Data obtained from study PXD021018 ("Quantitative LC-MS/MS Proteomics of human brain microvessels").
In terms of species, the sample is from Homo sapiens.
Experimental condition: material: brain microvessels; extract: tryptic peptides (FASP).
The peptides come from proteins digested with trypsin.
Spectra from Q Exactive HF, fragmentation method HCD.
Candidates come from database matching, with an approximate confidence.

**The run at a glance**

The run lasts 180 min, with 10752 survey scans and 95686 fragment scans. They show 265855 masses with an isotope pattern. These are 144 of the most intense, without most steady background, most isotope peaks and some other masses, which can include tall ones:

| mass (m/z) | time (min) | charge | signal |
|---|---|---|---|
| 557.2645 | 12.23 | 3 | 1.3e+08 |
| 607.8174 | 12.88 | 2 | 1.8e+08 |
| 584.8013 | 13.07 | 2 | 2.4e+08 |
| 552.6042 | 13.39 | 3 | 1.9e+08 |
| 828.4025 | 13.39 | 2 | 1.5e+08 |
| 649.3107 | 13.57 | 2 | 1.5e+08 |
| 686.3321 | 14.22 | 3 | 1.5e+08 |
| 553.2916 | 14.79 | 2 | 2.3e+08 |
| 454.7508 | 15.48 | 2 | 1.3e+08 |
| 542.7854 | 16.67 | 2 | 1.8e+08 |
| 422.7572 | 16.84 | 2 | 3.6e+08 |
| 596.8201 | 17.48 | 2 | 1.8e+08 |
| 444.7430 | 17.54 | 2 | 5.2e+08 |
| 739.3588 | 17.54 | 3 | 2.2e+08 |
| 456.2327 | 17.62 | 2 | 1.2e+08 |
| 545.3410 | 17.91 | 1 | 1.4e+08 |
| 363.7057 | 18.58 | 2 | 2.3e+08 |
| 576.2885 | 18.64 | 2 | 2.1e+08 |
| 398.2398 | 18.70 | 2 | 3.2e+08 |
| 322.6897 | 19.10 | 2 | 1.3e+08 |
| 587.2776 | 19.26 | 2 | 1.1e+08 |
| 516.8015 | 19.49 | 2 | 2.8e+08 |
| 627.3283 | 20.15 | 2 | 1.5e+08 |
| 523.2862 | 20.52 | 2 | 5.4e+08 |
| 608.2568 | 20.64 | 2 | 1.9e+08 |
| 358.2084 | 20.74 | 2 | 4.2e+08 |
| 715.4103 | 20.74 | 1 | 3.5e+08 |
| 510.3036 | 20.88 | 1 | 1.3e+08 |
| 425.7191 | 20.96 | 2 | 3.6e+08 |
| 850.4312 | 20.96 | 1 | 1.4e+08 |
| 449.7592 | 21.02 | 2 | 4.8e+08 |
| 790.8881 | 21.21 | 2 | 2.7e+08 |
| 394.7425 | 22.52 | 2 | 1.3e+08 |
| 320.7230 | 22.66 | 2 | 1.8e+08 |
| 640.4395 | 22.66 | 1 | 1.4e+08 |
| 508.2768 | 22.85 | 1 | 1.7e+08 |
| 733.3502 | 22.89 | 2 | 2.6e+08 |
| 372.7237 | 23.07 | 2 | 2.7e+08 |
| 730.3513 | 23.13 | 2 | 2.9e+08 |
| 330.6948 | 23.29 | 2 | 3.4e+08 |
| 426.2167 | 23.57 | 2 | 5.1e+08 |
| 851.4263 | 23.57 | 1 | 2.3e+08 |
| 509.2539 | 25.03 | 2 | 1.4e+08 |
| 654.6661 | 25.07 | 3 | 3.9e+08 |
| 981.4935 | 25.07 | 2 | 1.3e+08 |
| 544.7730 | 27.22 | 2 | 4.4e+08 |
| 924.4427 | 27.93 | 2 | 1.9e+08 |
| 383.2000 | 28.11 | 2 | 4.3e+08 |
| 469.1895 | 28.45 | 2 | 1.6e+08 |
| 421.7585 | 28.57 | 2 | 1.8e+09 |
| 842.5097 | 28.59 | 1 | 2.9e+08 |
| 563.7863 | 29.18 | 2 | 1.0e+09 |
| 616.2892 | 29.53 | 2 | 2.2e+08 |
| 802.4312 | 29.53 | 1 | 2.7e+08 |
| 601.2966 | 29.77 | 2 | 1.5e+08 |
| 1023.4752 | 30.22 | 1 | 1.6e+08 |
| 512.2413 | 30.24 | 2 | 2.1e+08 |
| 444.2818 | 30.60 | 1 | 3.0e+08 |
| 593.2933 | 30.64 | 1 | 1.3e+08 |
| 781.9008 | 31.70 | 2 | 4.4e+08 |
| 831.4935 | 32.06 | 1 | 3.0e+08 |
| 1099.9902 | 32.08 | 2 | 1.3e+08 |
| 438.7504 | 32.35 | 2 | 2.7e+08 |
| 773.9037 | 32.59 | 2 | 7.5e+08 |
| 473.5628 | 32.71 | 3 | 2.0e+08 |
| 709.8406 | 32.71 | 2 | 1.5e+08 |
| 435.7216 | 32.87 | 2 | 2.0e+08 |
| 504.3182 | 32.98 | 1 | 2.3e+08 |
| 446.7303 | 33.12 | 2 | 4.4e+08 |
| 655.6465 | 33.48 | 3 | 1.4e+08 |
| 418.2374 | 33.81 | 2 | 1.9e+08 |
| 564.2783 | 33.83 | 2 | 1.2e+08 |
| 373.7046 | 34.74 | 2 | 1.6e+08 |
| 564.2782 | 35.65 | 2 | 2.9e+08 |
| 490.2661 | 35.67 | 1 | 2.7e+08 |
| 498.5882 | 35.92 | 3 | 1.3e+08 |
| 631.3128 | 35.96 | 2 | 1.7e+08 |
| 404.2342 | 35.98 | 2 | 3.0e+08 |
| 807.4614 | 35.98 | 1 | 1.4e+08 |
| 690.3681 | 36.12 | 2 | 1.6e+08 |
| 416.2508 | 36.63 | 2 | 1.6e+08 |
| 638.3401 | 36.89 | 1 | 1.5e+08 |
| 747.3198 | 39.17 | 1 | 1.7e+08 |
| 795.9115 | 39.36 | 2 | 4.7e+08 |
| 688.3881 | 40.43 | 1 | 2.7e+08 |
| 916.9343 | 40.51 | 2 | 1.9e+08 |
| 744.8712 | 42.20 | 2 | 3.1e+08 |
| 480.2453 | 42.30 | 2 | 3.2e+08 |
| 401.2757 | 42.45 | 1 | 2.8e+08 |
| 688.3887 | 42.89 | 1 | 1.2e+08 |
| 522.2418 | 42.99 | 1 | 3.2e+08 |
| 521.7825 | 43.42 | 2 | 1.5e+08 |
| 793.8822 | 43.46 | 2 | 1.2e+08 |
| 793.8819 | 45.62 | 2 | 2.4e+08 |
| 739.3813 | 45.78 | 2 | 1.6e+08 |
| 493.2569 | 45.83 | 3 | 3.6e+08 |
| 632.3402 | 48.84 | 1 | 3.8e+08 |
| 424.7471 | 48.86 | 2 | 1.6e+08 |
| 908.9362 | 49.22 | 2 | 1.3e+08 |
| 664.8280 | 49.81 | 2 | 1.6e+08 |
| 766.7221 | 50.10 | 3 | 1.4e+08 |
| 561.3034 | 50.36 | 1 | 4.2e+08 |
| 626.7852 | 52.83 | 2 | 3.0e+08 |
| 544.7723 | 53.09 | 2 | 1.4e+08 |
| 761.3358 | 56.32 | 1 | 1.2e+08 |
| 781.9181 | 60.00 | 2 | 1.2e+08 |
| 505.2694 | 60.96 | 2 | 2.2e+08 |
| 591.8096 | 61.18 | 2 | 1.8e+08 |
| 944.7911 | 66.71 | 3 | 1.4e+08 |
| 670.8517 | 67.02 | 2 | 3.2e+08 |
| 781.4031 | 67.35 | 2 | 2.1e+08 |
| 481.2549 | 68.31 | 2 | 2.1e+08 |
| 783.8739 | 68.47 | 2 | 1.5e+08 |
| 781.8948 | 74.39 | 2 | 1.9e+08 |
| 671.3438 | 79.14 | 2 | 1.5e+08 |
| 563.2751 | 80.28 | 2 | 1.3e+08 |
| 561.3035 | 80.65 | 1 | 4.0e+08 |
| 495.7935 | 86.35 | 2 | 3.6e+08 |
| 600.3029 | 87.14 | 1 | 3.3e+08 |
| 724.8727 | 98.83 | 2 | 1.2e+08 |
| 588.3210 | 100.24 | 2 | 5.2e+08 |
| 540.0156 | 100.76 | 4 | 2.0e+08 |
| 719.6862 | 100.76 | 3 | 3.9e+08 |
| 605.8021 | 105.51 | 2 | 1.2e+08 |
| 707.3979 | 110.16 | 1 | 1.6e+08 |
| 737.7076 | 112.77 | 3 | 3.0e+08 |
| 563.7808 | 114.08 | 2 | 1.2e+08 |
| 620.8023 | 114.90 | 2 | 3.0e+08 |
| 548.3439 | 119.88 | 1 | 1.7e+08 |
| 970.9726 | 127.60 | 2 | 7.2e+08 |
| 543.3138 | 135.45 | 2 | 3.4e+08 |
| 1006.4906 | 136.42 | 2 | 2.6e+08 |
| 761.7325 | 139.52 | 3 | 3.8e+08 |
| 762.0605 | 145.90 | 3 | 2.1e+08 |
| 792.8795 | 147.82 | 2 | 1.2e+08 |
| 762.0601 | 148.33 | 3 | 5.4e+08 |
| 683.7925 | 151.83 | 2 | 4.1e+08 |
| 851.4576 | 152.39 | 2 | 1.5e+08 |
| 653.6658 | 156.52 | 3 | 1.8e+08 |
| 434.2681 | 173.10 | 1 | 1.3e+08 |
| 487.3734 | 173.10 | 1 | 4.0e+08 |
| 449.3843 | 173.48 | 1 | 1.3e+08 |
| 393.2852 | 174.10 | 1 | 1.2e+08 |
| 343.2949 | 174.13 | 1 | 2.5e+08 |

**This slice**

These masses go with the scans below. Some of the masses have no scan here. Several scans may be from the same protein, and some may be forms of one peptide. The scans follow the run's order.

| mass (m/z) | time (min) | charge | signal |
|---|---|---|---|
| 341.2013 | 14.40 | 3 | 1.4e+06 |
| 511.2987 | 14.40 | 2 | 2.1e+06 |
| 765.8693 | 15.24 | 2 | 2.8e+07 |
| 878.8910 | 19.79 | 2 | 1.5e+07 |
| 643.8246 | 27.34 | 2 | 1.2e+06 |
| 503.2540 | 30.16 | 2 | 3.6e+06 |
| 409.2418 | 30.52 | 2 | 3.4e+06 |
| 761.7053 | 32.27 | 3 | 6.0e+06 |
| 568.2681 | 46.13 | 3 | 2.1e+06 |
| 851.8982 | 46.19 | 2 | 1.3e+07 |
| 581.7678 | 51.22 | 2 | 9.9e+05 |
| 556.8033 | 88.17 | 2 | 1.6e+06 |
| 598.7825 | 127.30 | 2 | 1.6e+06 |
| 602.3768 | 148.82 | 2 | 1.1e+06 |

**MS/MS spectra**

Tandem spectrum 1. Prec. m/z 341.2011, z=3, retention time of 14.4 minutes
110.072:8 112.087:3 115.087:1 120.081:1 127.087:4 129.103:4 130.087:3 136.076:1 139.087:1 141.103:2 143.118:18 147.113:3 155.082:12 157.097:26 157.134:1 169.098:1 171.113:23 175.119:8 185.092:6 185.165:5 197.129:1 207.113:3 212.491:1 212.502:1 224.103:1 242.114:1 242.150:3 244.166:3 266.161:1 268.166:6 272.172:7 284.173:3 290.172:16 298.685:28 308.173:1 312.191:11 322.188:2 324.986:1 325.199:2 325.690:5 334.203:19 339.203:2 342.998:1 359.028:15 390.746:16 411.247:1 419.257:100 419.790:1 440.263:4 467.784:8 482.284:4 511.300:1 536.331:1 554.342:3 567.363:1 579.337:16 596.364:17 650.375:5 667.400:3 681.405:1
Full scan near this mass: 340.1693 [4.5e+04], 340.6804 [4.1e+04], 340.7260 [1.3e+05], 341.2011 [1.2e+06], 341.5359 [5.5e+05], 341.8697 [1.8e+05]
Sequence: SPGLAPARPR
ID confidence: 0.99
Source protein: Epidermal growth factor-like protein 7 (EGFL7, Q9UHF1)
Fragment assignments: 419.257: y8^2+, 298.685: y5^2+, 157.097: a2, 171.113: internal GL, 334.203: y6^2+, 143.118: internal GL-28, 596.364: y5, 390.746: y7^2+, 579.337: y5-17, 290.172: y5-17^2+, 155.082: internal PG, 312.191: y9^3+, 175.119: y1, 467.784: y9^2+, 272.172: y2, 185.092: b2, 268.166: internal PGL, 325.690: y6-17^2+, 650.375: y6-17, 127.087: internal PG-28, 482.284: y4-17, 112.087: R-17 immonium, 667.400: y6, 242.150: internal GLA, 141.103: internal AP-28, 325.199: internal PAR, 339.203: internal PGLA, 224.103: b3-18, 411.247: y3-17, 169.098: internal AP, 242.114: b3, 511.300: parent^2+

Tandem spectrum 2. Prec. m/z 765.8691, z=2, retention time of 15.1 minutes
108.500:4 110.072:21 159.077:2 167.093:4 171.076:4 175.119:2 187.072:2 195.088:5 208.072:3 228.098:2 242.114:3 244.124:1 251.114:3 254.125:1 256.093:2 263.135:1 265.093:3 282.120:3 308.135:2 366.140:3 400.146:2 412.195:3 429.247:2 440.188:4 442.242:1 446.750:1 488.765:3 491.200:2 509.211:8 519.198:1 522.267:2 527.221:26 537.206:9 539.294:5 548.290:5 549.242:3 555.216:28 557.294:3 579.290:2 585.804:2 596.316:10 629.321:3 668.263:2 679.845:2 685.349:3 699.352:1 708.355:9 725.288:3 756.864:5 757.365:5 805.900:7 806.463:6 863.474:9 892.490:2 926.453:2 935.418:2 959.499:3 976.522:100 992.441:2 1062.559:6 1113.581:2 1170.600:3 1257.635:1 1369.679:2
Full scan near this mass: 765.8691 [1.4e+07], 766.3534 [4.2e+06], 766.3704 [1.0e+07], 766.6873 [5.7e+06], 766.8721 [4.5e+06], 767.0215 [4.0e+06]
Sequence: DGTSGHP(ox)GPIGPP(ox)GPR
ID confidence: 0.70
Source protein: Collagen alpha-1(III) chain (COL3A1, P02461), if the peptide is right
Fragment assignments: 976.522: y10, 555.216: b6, 527.221: a6, 110.072: H immonium, 596.316: y6, 863.474: y9, 537.206: b6-18, 708.355: y15^2+, 539.294: y5, 757.365: parent-18^2+ iso1, 756.864: parent-18^2+, 195.088: internal GH, 171.076: internal P(ox)G, 167.093: internal GH-28, 251.114: internal HP(ox), 488.765: y10^2+, 629.321: y13^2+, 282.120: internal SGH, 557.294: y11^2+, 725.288: b8, 959.499: y10-17, 1170.600: y12, 400.146: b5-18, 585.804: y12^2+, 522.267: y5-17, 992.441: b11, 935.418: b10, 1113.581: y11, 256.093: b3-18, 308.135: internal GHP(ox), 175.119: y1, 159.077: internal GT, 579.290: y6-17, 679.845: y14^2+, 668.263: b7, 699.352: y15-18^2+, 1257.635: y13, 442.242: y4

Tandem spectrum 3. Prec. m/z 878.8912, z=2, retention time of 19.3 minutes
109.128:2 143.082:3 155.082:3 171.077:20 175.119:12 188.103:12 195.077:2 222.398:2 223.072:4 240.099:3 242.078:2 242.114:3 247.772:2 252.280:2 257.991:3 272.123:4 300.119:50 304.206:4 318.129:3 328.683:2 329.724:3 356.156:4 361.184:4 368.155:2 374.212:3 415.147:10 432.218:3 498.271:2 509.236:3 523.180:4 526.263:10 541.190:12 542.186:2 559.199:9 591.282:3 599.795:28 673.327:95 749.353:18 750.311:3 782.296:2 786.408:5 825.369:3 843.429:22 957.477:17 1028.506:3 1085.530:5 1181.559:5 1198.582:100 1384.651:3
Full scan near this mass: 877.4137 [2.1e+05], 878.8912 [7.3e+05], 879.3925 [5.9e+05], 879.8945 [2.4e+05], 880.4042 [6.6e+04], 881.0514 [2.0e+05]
Sequence: DGSP(ox)GEP(ox)GANGLP(ox)GAAGER
ID confidence: 0.75
Source protein: Collagen alpha-1(III) chain (COL3A1, P02461), if the peptide is right
Fragment assignments: 1198.582: y13, 673.327: y7, 300.119: internal P(ox)GE, 599.795: y13^2+, 843.429: y9, 171.077: internal P(ox)G, 749.353: y16^2+, 957.477: y10, 541.190: b6-18, 175.119: y1, 526.263: internal P(ox)GANGL, 559.199: b6, 786.408: y8, 1181.559: y13-17, 1085.530: y12, 356.156: internal P(ox)GAN, 361.184: y3, 432.218: y4, 242.114: internal P(ox)GA, 1384.651: y15, 1028.506: y11, 143.082: internal AA, 591.282: y13-17^2+, 242.078: b3-18, 782.296: b9-18

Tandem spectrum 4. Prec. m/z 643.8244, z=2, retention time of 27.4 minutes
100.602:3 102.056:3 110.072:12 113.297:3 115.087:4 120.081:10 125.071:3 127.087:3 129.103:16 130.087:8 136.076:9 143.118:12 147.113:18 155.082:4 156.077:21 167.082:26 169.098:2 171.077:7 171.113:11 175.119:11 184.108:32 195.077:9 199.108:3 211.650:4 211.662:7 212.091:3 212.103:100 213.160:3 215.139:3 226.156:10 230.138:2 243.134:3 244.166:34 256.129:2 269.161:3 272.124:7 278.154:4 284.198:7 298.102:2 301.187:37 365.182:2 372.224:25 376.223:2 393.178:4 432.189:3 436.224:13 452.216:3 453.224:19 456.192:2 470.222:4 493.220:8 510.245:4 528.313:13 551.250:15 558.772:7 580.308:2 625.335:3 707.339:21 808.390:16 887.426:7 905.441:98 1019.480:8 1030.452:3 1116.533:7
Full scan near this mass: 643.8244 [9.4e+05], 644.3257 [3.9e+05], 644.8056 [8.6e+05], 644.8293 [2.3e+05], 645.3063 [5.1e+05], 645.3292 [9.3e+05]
Sequence: VAPNPTGVDSAMK
ID confidence: 0.99
Source protein: Epidermal growth factor-like protein 7 (EGFL7, Q9UHF1)
Fragment assignments: 905.441: y9, 707.339: y7, 453.224: y9^2+, 147.113: y1, 808.390: y8, 129.103: y1-18, 551.250: y5, 436.224: y4, 143.118: a2, 171.113: b2, 1019.480: y10, 130.087: y1-17, 272.124: internal GVD, 1116.533: y11, 887.426: y9-18, 558.772: y11^2+, 470.222: internal PTGVD, 278.154: y2, 510.245: y10^2+, 580.308: b6, 365.182: b4-17, 256.129: internal PTG

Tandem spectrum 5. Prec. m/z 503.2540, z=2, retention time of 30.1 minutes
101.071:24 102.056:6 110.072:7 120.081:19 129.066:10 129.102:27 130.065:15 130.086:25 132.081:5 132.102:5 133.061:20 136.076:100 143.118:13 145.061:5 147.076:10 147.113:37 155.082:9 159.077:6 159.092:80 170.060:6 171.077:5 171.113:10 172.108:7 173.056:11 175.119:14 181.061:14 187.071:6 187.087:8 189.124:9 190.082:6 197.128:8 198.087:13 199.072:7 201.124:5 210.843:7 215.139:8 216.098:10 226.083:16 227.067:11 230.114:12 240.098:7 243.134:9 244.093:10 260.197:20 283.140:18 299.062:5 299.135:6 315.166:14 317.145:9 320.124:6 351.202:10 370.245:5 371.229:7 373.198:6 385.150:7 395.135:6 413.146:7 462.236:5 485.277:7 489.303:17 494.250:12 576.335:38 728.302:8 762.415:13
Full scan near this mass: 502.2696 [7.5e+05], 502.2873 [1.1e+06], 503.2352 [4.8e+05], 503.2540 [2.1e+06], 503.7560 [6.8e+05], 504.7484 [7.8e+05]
Sequence: QDWSTQIK
ID confidence: 0.99
Source protein: Ras-related protein Rab-3A (RAB3A, P20336) (or a close relative)
Fragment assignments: 159.092: W immonium, 576.335: y5, 147.113: y1, 129.102: y1-18, 130.086: y1-17, 101.071: a1, 260.197: y2, 489.303: y4, 226.083: b2-18, 762.415: y6, 494.250: parent-18^2+, 227.067: b2-17, 244.093: b2, 216.098: a2, 317.145: internal STQ, 728.302: b6-18, 413.146: b3-17, 371.229: y3-17, 373.198: y6-17^2+, 299.135: internal STQ-18, 370.245: y3-18

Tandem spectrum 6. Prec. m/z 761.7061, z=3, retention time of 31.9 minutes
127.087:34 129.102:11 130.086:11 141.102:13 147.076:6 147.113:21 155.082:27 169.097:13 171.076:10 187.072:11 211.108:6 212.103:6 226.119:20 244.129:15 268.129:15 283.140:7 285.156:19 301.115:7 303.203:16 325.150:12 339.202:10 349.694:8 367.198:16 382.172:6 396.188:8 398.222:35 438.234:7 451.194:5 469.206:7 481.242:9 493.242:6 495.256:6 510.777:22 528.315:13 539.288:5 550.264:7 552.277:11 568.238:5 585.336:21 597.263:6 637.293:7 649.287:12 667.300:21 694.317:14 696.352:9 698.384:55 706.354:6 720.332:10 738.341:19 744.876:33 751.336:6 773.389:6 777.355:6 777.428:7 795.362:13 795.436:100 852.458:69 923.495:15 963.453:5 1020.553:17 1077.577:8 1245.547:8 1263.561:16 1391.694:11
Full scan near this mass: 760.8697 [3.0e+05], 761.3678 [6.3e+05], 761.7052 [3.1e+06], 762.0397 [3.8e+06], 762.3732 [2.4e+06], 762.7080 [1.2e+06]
Sequence: GEGGPP(ox)GVAGPP(ox)GGSGPAGPP(ox)GPQGVK
ID confidence: 0.70
Source protein: Collagen alpha-1(III) chain (COL3A1, P02461), if the peptide is right
Fragment assignments: 795.436: y8, 852.458: y9, 698.384: y7, 398.222: y8^2+, 127.087: internal GP-28, 744.876: y17^2+, 155.082: internal GP, 510.777: y11^2+, 147.113: y1, 585.336: y6, 667.300: b8, 226.119: internal PQ, 285.156: internal QGV, 738.341: b9, 1020.553: y11, 303.203: y3, 1263.561: b16, 367.198: internal PP(ox)GV, 268.129: internal GPP(ox), 923.495: y10, 528.315: y5, 169.097: internal PA, 795.362: b10, 141.102: internal PA-28, 325.150: internal GGPP(ox), 1391.694: y16, 187.072: b2, 130.086: y1-17, 552.277: internal P(ox)GPQGV, 129.102: y1-18, 171.076: internal P(ox)G, 720.332: b9-18, 696.352: y16^2+, 1077.577: y12, 1245.547: b16-18, 349.694: y7^2+, 396.188: internal P(ox)GPQ, 283.140: internal GPQ, 438.234: internal PP(ox)GVA, 301.115: b4, 469.206: internal PP(ox)GGSG, 550.264: internal PP(ox)GPQG, 495.256: internal PP(ox)GVAG, 773.389: y18^2+, 211.108: internal PP(ox), 212.103: internal GGP, 493.242: internal PP(ox)GPQ, 777.355: b10-18, 568.238: b7, 539.288: y12^2+

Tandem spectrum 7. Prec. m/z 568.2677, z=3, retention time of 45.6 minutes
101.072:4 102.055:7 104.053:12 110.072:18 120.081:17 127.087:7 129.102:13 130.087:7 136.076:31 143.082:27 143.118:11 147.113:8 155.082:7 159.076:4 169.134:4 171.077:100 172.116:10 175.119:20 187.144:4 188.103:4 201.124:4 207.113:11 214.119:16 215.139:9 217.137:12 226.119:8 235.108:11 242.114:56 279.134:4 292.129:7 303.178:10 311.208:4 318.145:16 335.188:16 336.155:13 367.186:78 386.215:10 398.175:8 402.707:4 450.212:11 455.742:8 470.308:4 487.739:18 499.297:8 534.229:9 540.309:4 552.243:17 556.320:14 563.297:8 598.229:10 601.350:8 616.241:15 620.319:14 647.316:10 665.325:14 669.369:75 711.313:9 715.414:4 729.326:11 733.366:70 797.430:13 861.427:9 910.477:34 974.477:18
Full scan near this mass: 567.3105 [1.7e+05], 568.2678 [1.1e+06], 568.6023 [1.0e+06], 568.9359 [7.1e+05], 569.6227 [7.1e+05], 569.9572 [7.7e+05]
Sequence: GEM(ox)GPAGIP(ox)GAP(ox)GLM(ox)GAR
ID confidence: 0.45
Competing matches: GEMGP(ox)AGIP(ox)GAP(ox)GLM(ox)GAR (0.30)
The site of the modification is ambiguous.
Source protein: Collagen alpha-1(III) chain (COL3A1, P02461), if the peptide is right
Fragment assignments under the best match: 367.186: y7^2+, 669.369: y7-64, 733.366: y7, 242.114: internal P(ox)GA, 910.477: y10-64, 175.119: y1, 487.739: y10^2+, 974.477: y10, 552.243: b7-64, 335.188: y7-64^2+, 616.241: b7, 665.325: b8-64, 620.319: y6, 556.320: y6-64, 797.430: y9-64, 104.053: M immonium, 450.212: y4, 729.326: b8, 598.229: b7-18, 303.178: y3, 386.215: y4-64, 861.427: y9, 711.313: b8-18, 499.297: y5-64, 455.742: y10-64^2+, 226.119: internal GPA, 563.297: y5, 102.055: E immonium, 402.707: y8^2+, 159.076: a2

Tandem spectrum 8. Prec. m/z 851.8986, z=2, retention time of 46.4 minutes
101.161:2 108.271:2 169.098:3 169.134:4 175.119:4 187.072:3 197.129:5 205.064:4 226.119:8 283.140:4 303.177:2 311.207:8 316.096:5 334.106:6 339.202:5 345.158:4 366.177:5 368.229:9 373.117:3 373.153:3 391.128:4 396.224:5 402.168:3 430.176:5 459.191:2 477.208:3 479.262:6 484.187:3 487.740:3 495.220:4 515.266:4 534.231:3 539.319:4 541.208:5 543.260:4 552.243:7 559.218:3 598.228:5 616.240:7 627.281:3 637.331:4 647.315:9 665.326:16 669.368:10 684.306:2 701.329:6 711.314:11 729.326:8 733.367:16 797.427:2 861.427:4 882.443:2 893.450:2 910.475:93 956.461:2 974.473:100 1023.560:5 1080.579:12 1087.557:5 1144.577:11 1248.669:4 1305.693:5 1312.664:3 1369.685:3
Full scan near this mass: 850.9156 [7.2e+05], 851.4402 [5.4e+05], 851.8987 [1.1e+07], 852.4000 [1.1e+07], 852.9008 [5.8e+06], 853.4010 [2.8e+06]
Sequence: GEM(ox)GPAGIP(ox)GAP(ox)GLM(ox)GAR
ID confidence: 0.40
Source protein: Collagen alpha-1(III) chain (COL3A1, P02461), if the peptide is right
Fragment assignments: 974.473: y10, 910.475: y10-64, 665.326: b8-64, 733.367: y7, 1080.579: y12-64, 1144.577: y12, 711.314: b8-18, 669.368: y7-64, 226.119: internal GPA, 729.326: b8, 616.240: b7, 552.243: b7-64, 334.106: b3, 701.329: a8, 541.208: b6-18, 339.202: internal PAGI, 598.228: b7-18, 1305.693: y15-64, 316.096: b3-18, 1023.560: y11-64, 1087.557: y11, 495.220: b6-64, 391.128: b4, 1248.669: y14-64, 175.119: y1, 283.140: internal GPAG, 205.064: internal M(ox)G, 861.427: y9, 1312.664: y14, 187.072: b2, 373.153: internal M(ox)GPA, 559.218: b6, 1369.685: y15, 169.098: internal PA, 487.740: y10^2+, 373.117: b4-18, 797.427: y9-64, 303.177: y3

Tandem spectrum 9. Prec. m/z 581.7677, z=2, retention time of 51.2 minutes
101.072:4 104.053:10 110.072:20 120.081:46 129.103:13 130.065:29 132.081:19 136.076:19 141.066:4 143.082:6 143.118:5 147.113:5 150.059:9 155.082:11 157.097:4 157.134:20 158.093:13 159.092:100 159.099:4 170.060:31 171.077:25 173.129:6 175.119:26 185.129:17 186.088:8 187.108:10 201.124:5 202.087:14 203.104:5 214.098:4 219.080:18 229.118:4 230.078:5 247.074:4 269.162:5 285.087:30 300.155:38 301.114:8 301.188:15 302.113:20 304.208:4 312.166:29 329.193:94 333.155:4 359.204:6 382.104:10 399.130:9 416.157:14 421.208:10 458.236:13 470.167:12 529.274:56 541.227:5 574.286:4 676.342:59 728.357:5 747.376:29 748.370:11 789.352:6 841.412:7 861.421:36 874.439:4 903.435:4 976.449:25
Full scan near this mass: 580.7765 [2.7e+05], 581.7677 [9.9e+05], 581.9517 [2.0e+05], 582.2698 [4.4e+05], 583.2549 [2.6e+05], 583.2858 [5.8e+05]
Sequence: WDNAFAEPGR
ID confidence: 0.99
Source protein: Signal transducer and activator of transcription 5A (STAT5A, P42229) (or a close relative)
Fragment assignments: 159.092: W immonium, 329.193: y3, 676.342: y6, 529.274: y5, 120.081: F immonium, 861.421: y8, 312.166: y3-17, 747.376: y7, 175.119: y1, 976.449: y9, 302.113: b2, 416.157: b3, 458.236: y4, 158.093: y1-17, 470.167: b4-17, 155.082: internal PG, 399.130: b3-17, 186.088: internal NA, 301.114: internal DNA, 230.078: internal DN, 333.155: internal NAF

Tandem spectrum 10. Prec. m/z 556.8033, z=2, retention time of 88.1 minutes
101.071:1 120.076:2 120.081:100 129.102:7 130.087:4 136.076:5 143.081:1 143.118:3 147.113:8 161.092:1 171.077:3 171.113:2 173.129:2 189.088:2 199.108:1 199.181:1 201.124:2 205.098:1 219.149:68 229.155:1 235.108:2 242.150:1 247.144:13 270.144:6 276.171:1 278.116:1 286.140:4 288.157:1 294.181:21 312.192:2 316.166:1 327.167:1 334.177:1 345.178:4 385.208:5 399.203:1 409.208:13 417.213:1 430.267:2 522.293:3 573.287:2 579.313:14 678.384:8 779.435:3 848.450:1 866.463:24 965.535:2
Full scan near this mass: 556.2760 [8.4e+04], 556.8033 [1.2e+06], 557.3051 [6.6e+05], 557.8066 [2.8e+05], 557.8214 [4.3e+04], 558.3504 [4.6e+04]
Sequence: FVSTVGIDFK
ID confidence: 0.99
Source protein: Ras-related protein Rab-3A (RAB3A, P20336) (or a close relative)
Fragment assignments: 120.081: F immonium, 219.149: a2, 866.463: y8, 294.181: y2, 579.313: y5, 247.144: b2, 409.208: y3, 147.113: y1, 678.384: y6, 129.102: y1-18, 270.144: internal VST-18, 385.208: internal VGID, 345.178: internal STVG, 286.140: internal GID, 130.087: y1-17, 522.293: y4, 171.077: internal ST-18, 779.435: y7, 143.118: internal GI-28, 201.124: internal TV, 171.113: internal GI, 173.129: internal TV-28, 189.088: internal ST, 965.535: y9, 316.166: b3-18, 417.213: b4-18, 161.092: internal ST-28, 288.157: internal VST, 848.450: y8-18, 334.177: b3, 276.171: y2-18

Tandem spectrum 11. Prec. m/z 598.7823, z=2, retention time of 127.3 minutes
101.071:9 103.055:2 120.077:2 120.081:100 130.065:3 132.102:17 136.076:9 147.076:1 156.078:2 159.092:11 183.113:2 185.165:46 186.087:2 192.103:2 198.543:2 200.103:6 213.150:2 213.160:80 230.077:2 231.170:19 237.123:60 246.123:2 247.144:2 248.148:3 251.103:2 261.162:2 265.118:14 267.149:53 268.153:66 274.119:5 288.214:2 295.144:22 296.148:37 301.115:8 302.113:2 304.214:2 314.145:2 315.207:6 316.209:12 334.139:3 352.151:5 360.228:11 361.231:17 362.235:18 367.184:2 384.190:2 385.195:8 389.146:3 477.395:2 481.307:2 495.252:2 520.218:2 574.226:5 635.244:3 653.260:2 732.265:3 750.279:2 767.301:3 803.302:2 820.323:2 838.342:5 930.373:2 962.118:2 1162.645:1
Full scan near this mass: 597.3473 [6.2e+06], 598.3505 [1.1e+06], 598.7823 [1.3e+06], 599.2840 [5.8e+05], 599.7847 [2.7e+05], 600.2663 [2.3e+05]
Sequence: TYSWDNAQVI
ID confidence: 0.50
Competing matches: TYSWDNAQVL (0.50)
Mass alone cannot separate the I and L versions.
Source protein: Ras-related protein Rab-3A (RAB3A, P20336) (or a close relative)
Fragment assignments under the best match: 213.160: y2-18, 237.123: a2, 231.170: y2, 132.102: y1, 265.118: b2, 159.092: W immonium, 101.071: Q immonium, 136.076: Y immonium, 301.115: internal DNA, 352.151: b3, 838.342: b7, 389.146: internal SWD, 767.301: b6, 334.139: b3-18, 635.244: b5-18, 314.145: internal NAQ, 653.260: b5, 750.279: b6-17, 820.323: b7-18, 520.218: b4-18

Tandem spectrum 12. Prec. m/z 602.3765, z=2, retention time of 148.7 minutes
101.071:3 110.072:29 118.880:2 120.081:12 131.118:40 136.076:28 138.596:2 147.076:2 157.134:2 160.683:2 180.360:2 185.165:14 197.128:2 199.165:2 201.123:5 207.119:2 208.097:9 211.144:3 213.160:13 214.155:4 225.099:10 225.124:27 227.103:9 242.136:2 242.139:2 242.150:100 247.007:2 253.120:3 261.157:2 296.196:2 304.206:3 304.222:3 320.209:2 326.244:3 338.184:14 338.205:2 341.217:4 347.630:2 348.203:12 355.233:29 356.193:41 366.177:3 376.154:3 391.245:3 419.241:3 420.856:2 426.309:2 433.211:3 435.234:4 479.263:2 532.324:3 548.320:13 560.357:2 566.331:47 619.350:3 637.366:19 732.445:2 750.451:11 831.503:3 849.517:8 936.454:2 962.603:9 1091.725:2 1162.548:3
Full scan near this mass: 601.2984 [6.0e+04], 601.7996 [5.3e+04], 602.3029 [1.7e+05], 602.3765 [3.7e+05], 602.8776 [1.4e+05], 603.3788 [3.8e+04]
Sequence: LQLVLAPLHSL
ID confidence: 0.99
Source protein: Epidermal growth factor-like protein 7 (EGFL7, Q9UHF1)
Fragment assignments: 242.150: b2, 566.331: y5, 356.193: y3, 110.072: H immonium, 355.233: b3, 225.124: b2-17, 637.366: y6, 338.184: y3-18, 185.165: internal LV-28, 213.160: internal LV, 548.320: y5-18, 348.203: internal PLH, 750.451: y7, 225.099: internal HS, 962.603: y9, 849.517: y8, 201.123: y2-18, 341.217: internal QLV, 214.155: a2, 435.234: internal PLHS, 101.071: Q immonium, 419.241: internal APLH, 211.144: internal PL, 619.350: y6-18, 831.503: y8-18, 326.244: internal LVL, 338.205: b3-17, 732.445: y7-18

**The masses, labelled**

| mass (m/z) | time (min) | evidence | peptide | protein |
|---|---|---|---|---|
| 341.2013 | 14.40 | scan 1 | SPGLAPARPR | EGFL7 |
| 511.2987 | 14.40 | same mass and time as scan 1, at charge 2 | SPGLAPARPR | EGFL7 |
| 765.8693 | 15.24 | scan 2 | DGTSGHP(ox)GPIGPP(ox)GPR (uncertain) | COL3A1, if the peptide is right |
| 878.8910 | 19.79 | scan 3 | DGSP(ox)GEP(ox)GANGLP(ox)GAAGER (uncertain) | COL3A1, if the peptide is right |
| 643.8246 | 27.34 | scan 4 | VAPNPTGVDSAMK | EGFL7 |
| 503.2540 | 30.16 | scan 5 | QDWSTQIK | RAB3A (or a close relative) |
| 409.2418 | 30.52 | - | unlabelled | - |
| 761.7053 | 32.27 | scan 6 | GEGGPP(ox)GVAGPP(ox)GGSGPAGPP(ox)GPQGVK (uncertain) | COL3A1, if the peptide is right |
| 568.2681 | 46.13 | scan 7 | GEM(ox)GPAGIP(ox)GAP(ox)GLM(ox)GAR (only a guess) | COL3A1, if the peptide is right |
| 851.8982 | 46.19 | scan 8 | GEM(ox)GPAGIP(ox)GAP(ox)GLM(ox)GAR (only a guess) | COL3A1, if the peptide is right |
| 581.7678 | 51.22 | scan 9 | WDNAFAEPGR | STAT5A (or a close relative) |
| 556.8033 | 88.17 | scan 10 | FVSTVGIDFK | RAB3A (or a close relative) |
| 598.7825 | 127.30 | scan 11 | TYSWDNAQVI (I or L uncertain) | RAB3A (or a close relative) |
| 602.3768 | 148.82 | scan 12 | LQLVLAPLHSL | EGFL7 |

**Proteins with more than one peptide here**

- Scans 1, 4 and 12: 3 peptides of Epidermal growth factor-like protein 7 (EGFL7, Q9UHF1). These scans cover residues 76-85, 185-197 and 214-224 of its 273 residues.
- Scans 5, 10 and 11: 3 peptides of Ras-related protein Rab-3A (RAB3A, P20336). These scans cover residues 51-60 and 114-131 of its 220 residues. Each could also come from a close relative.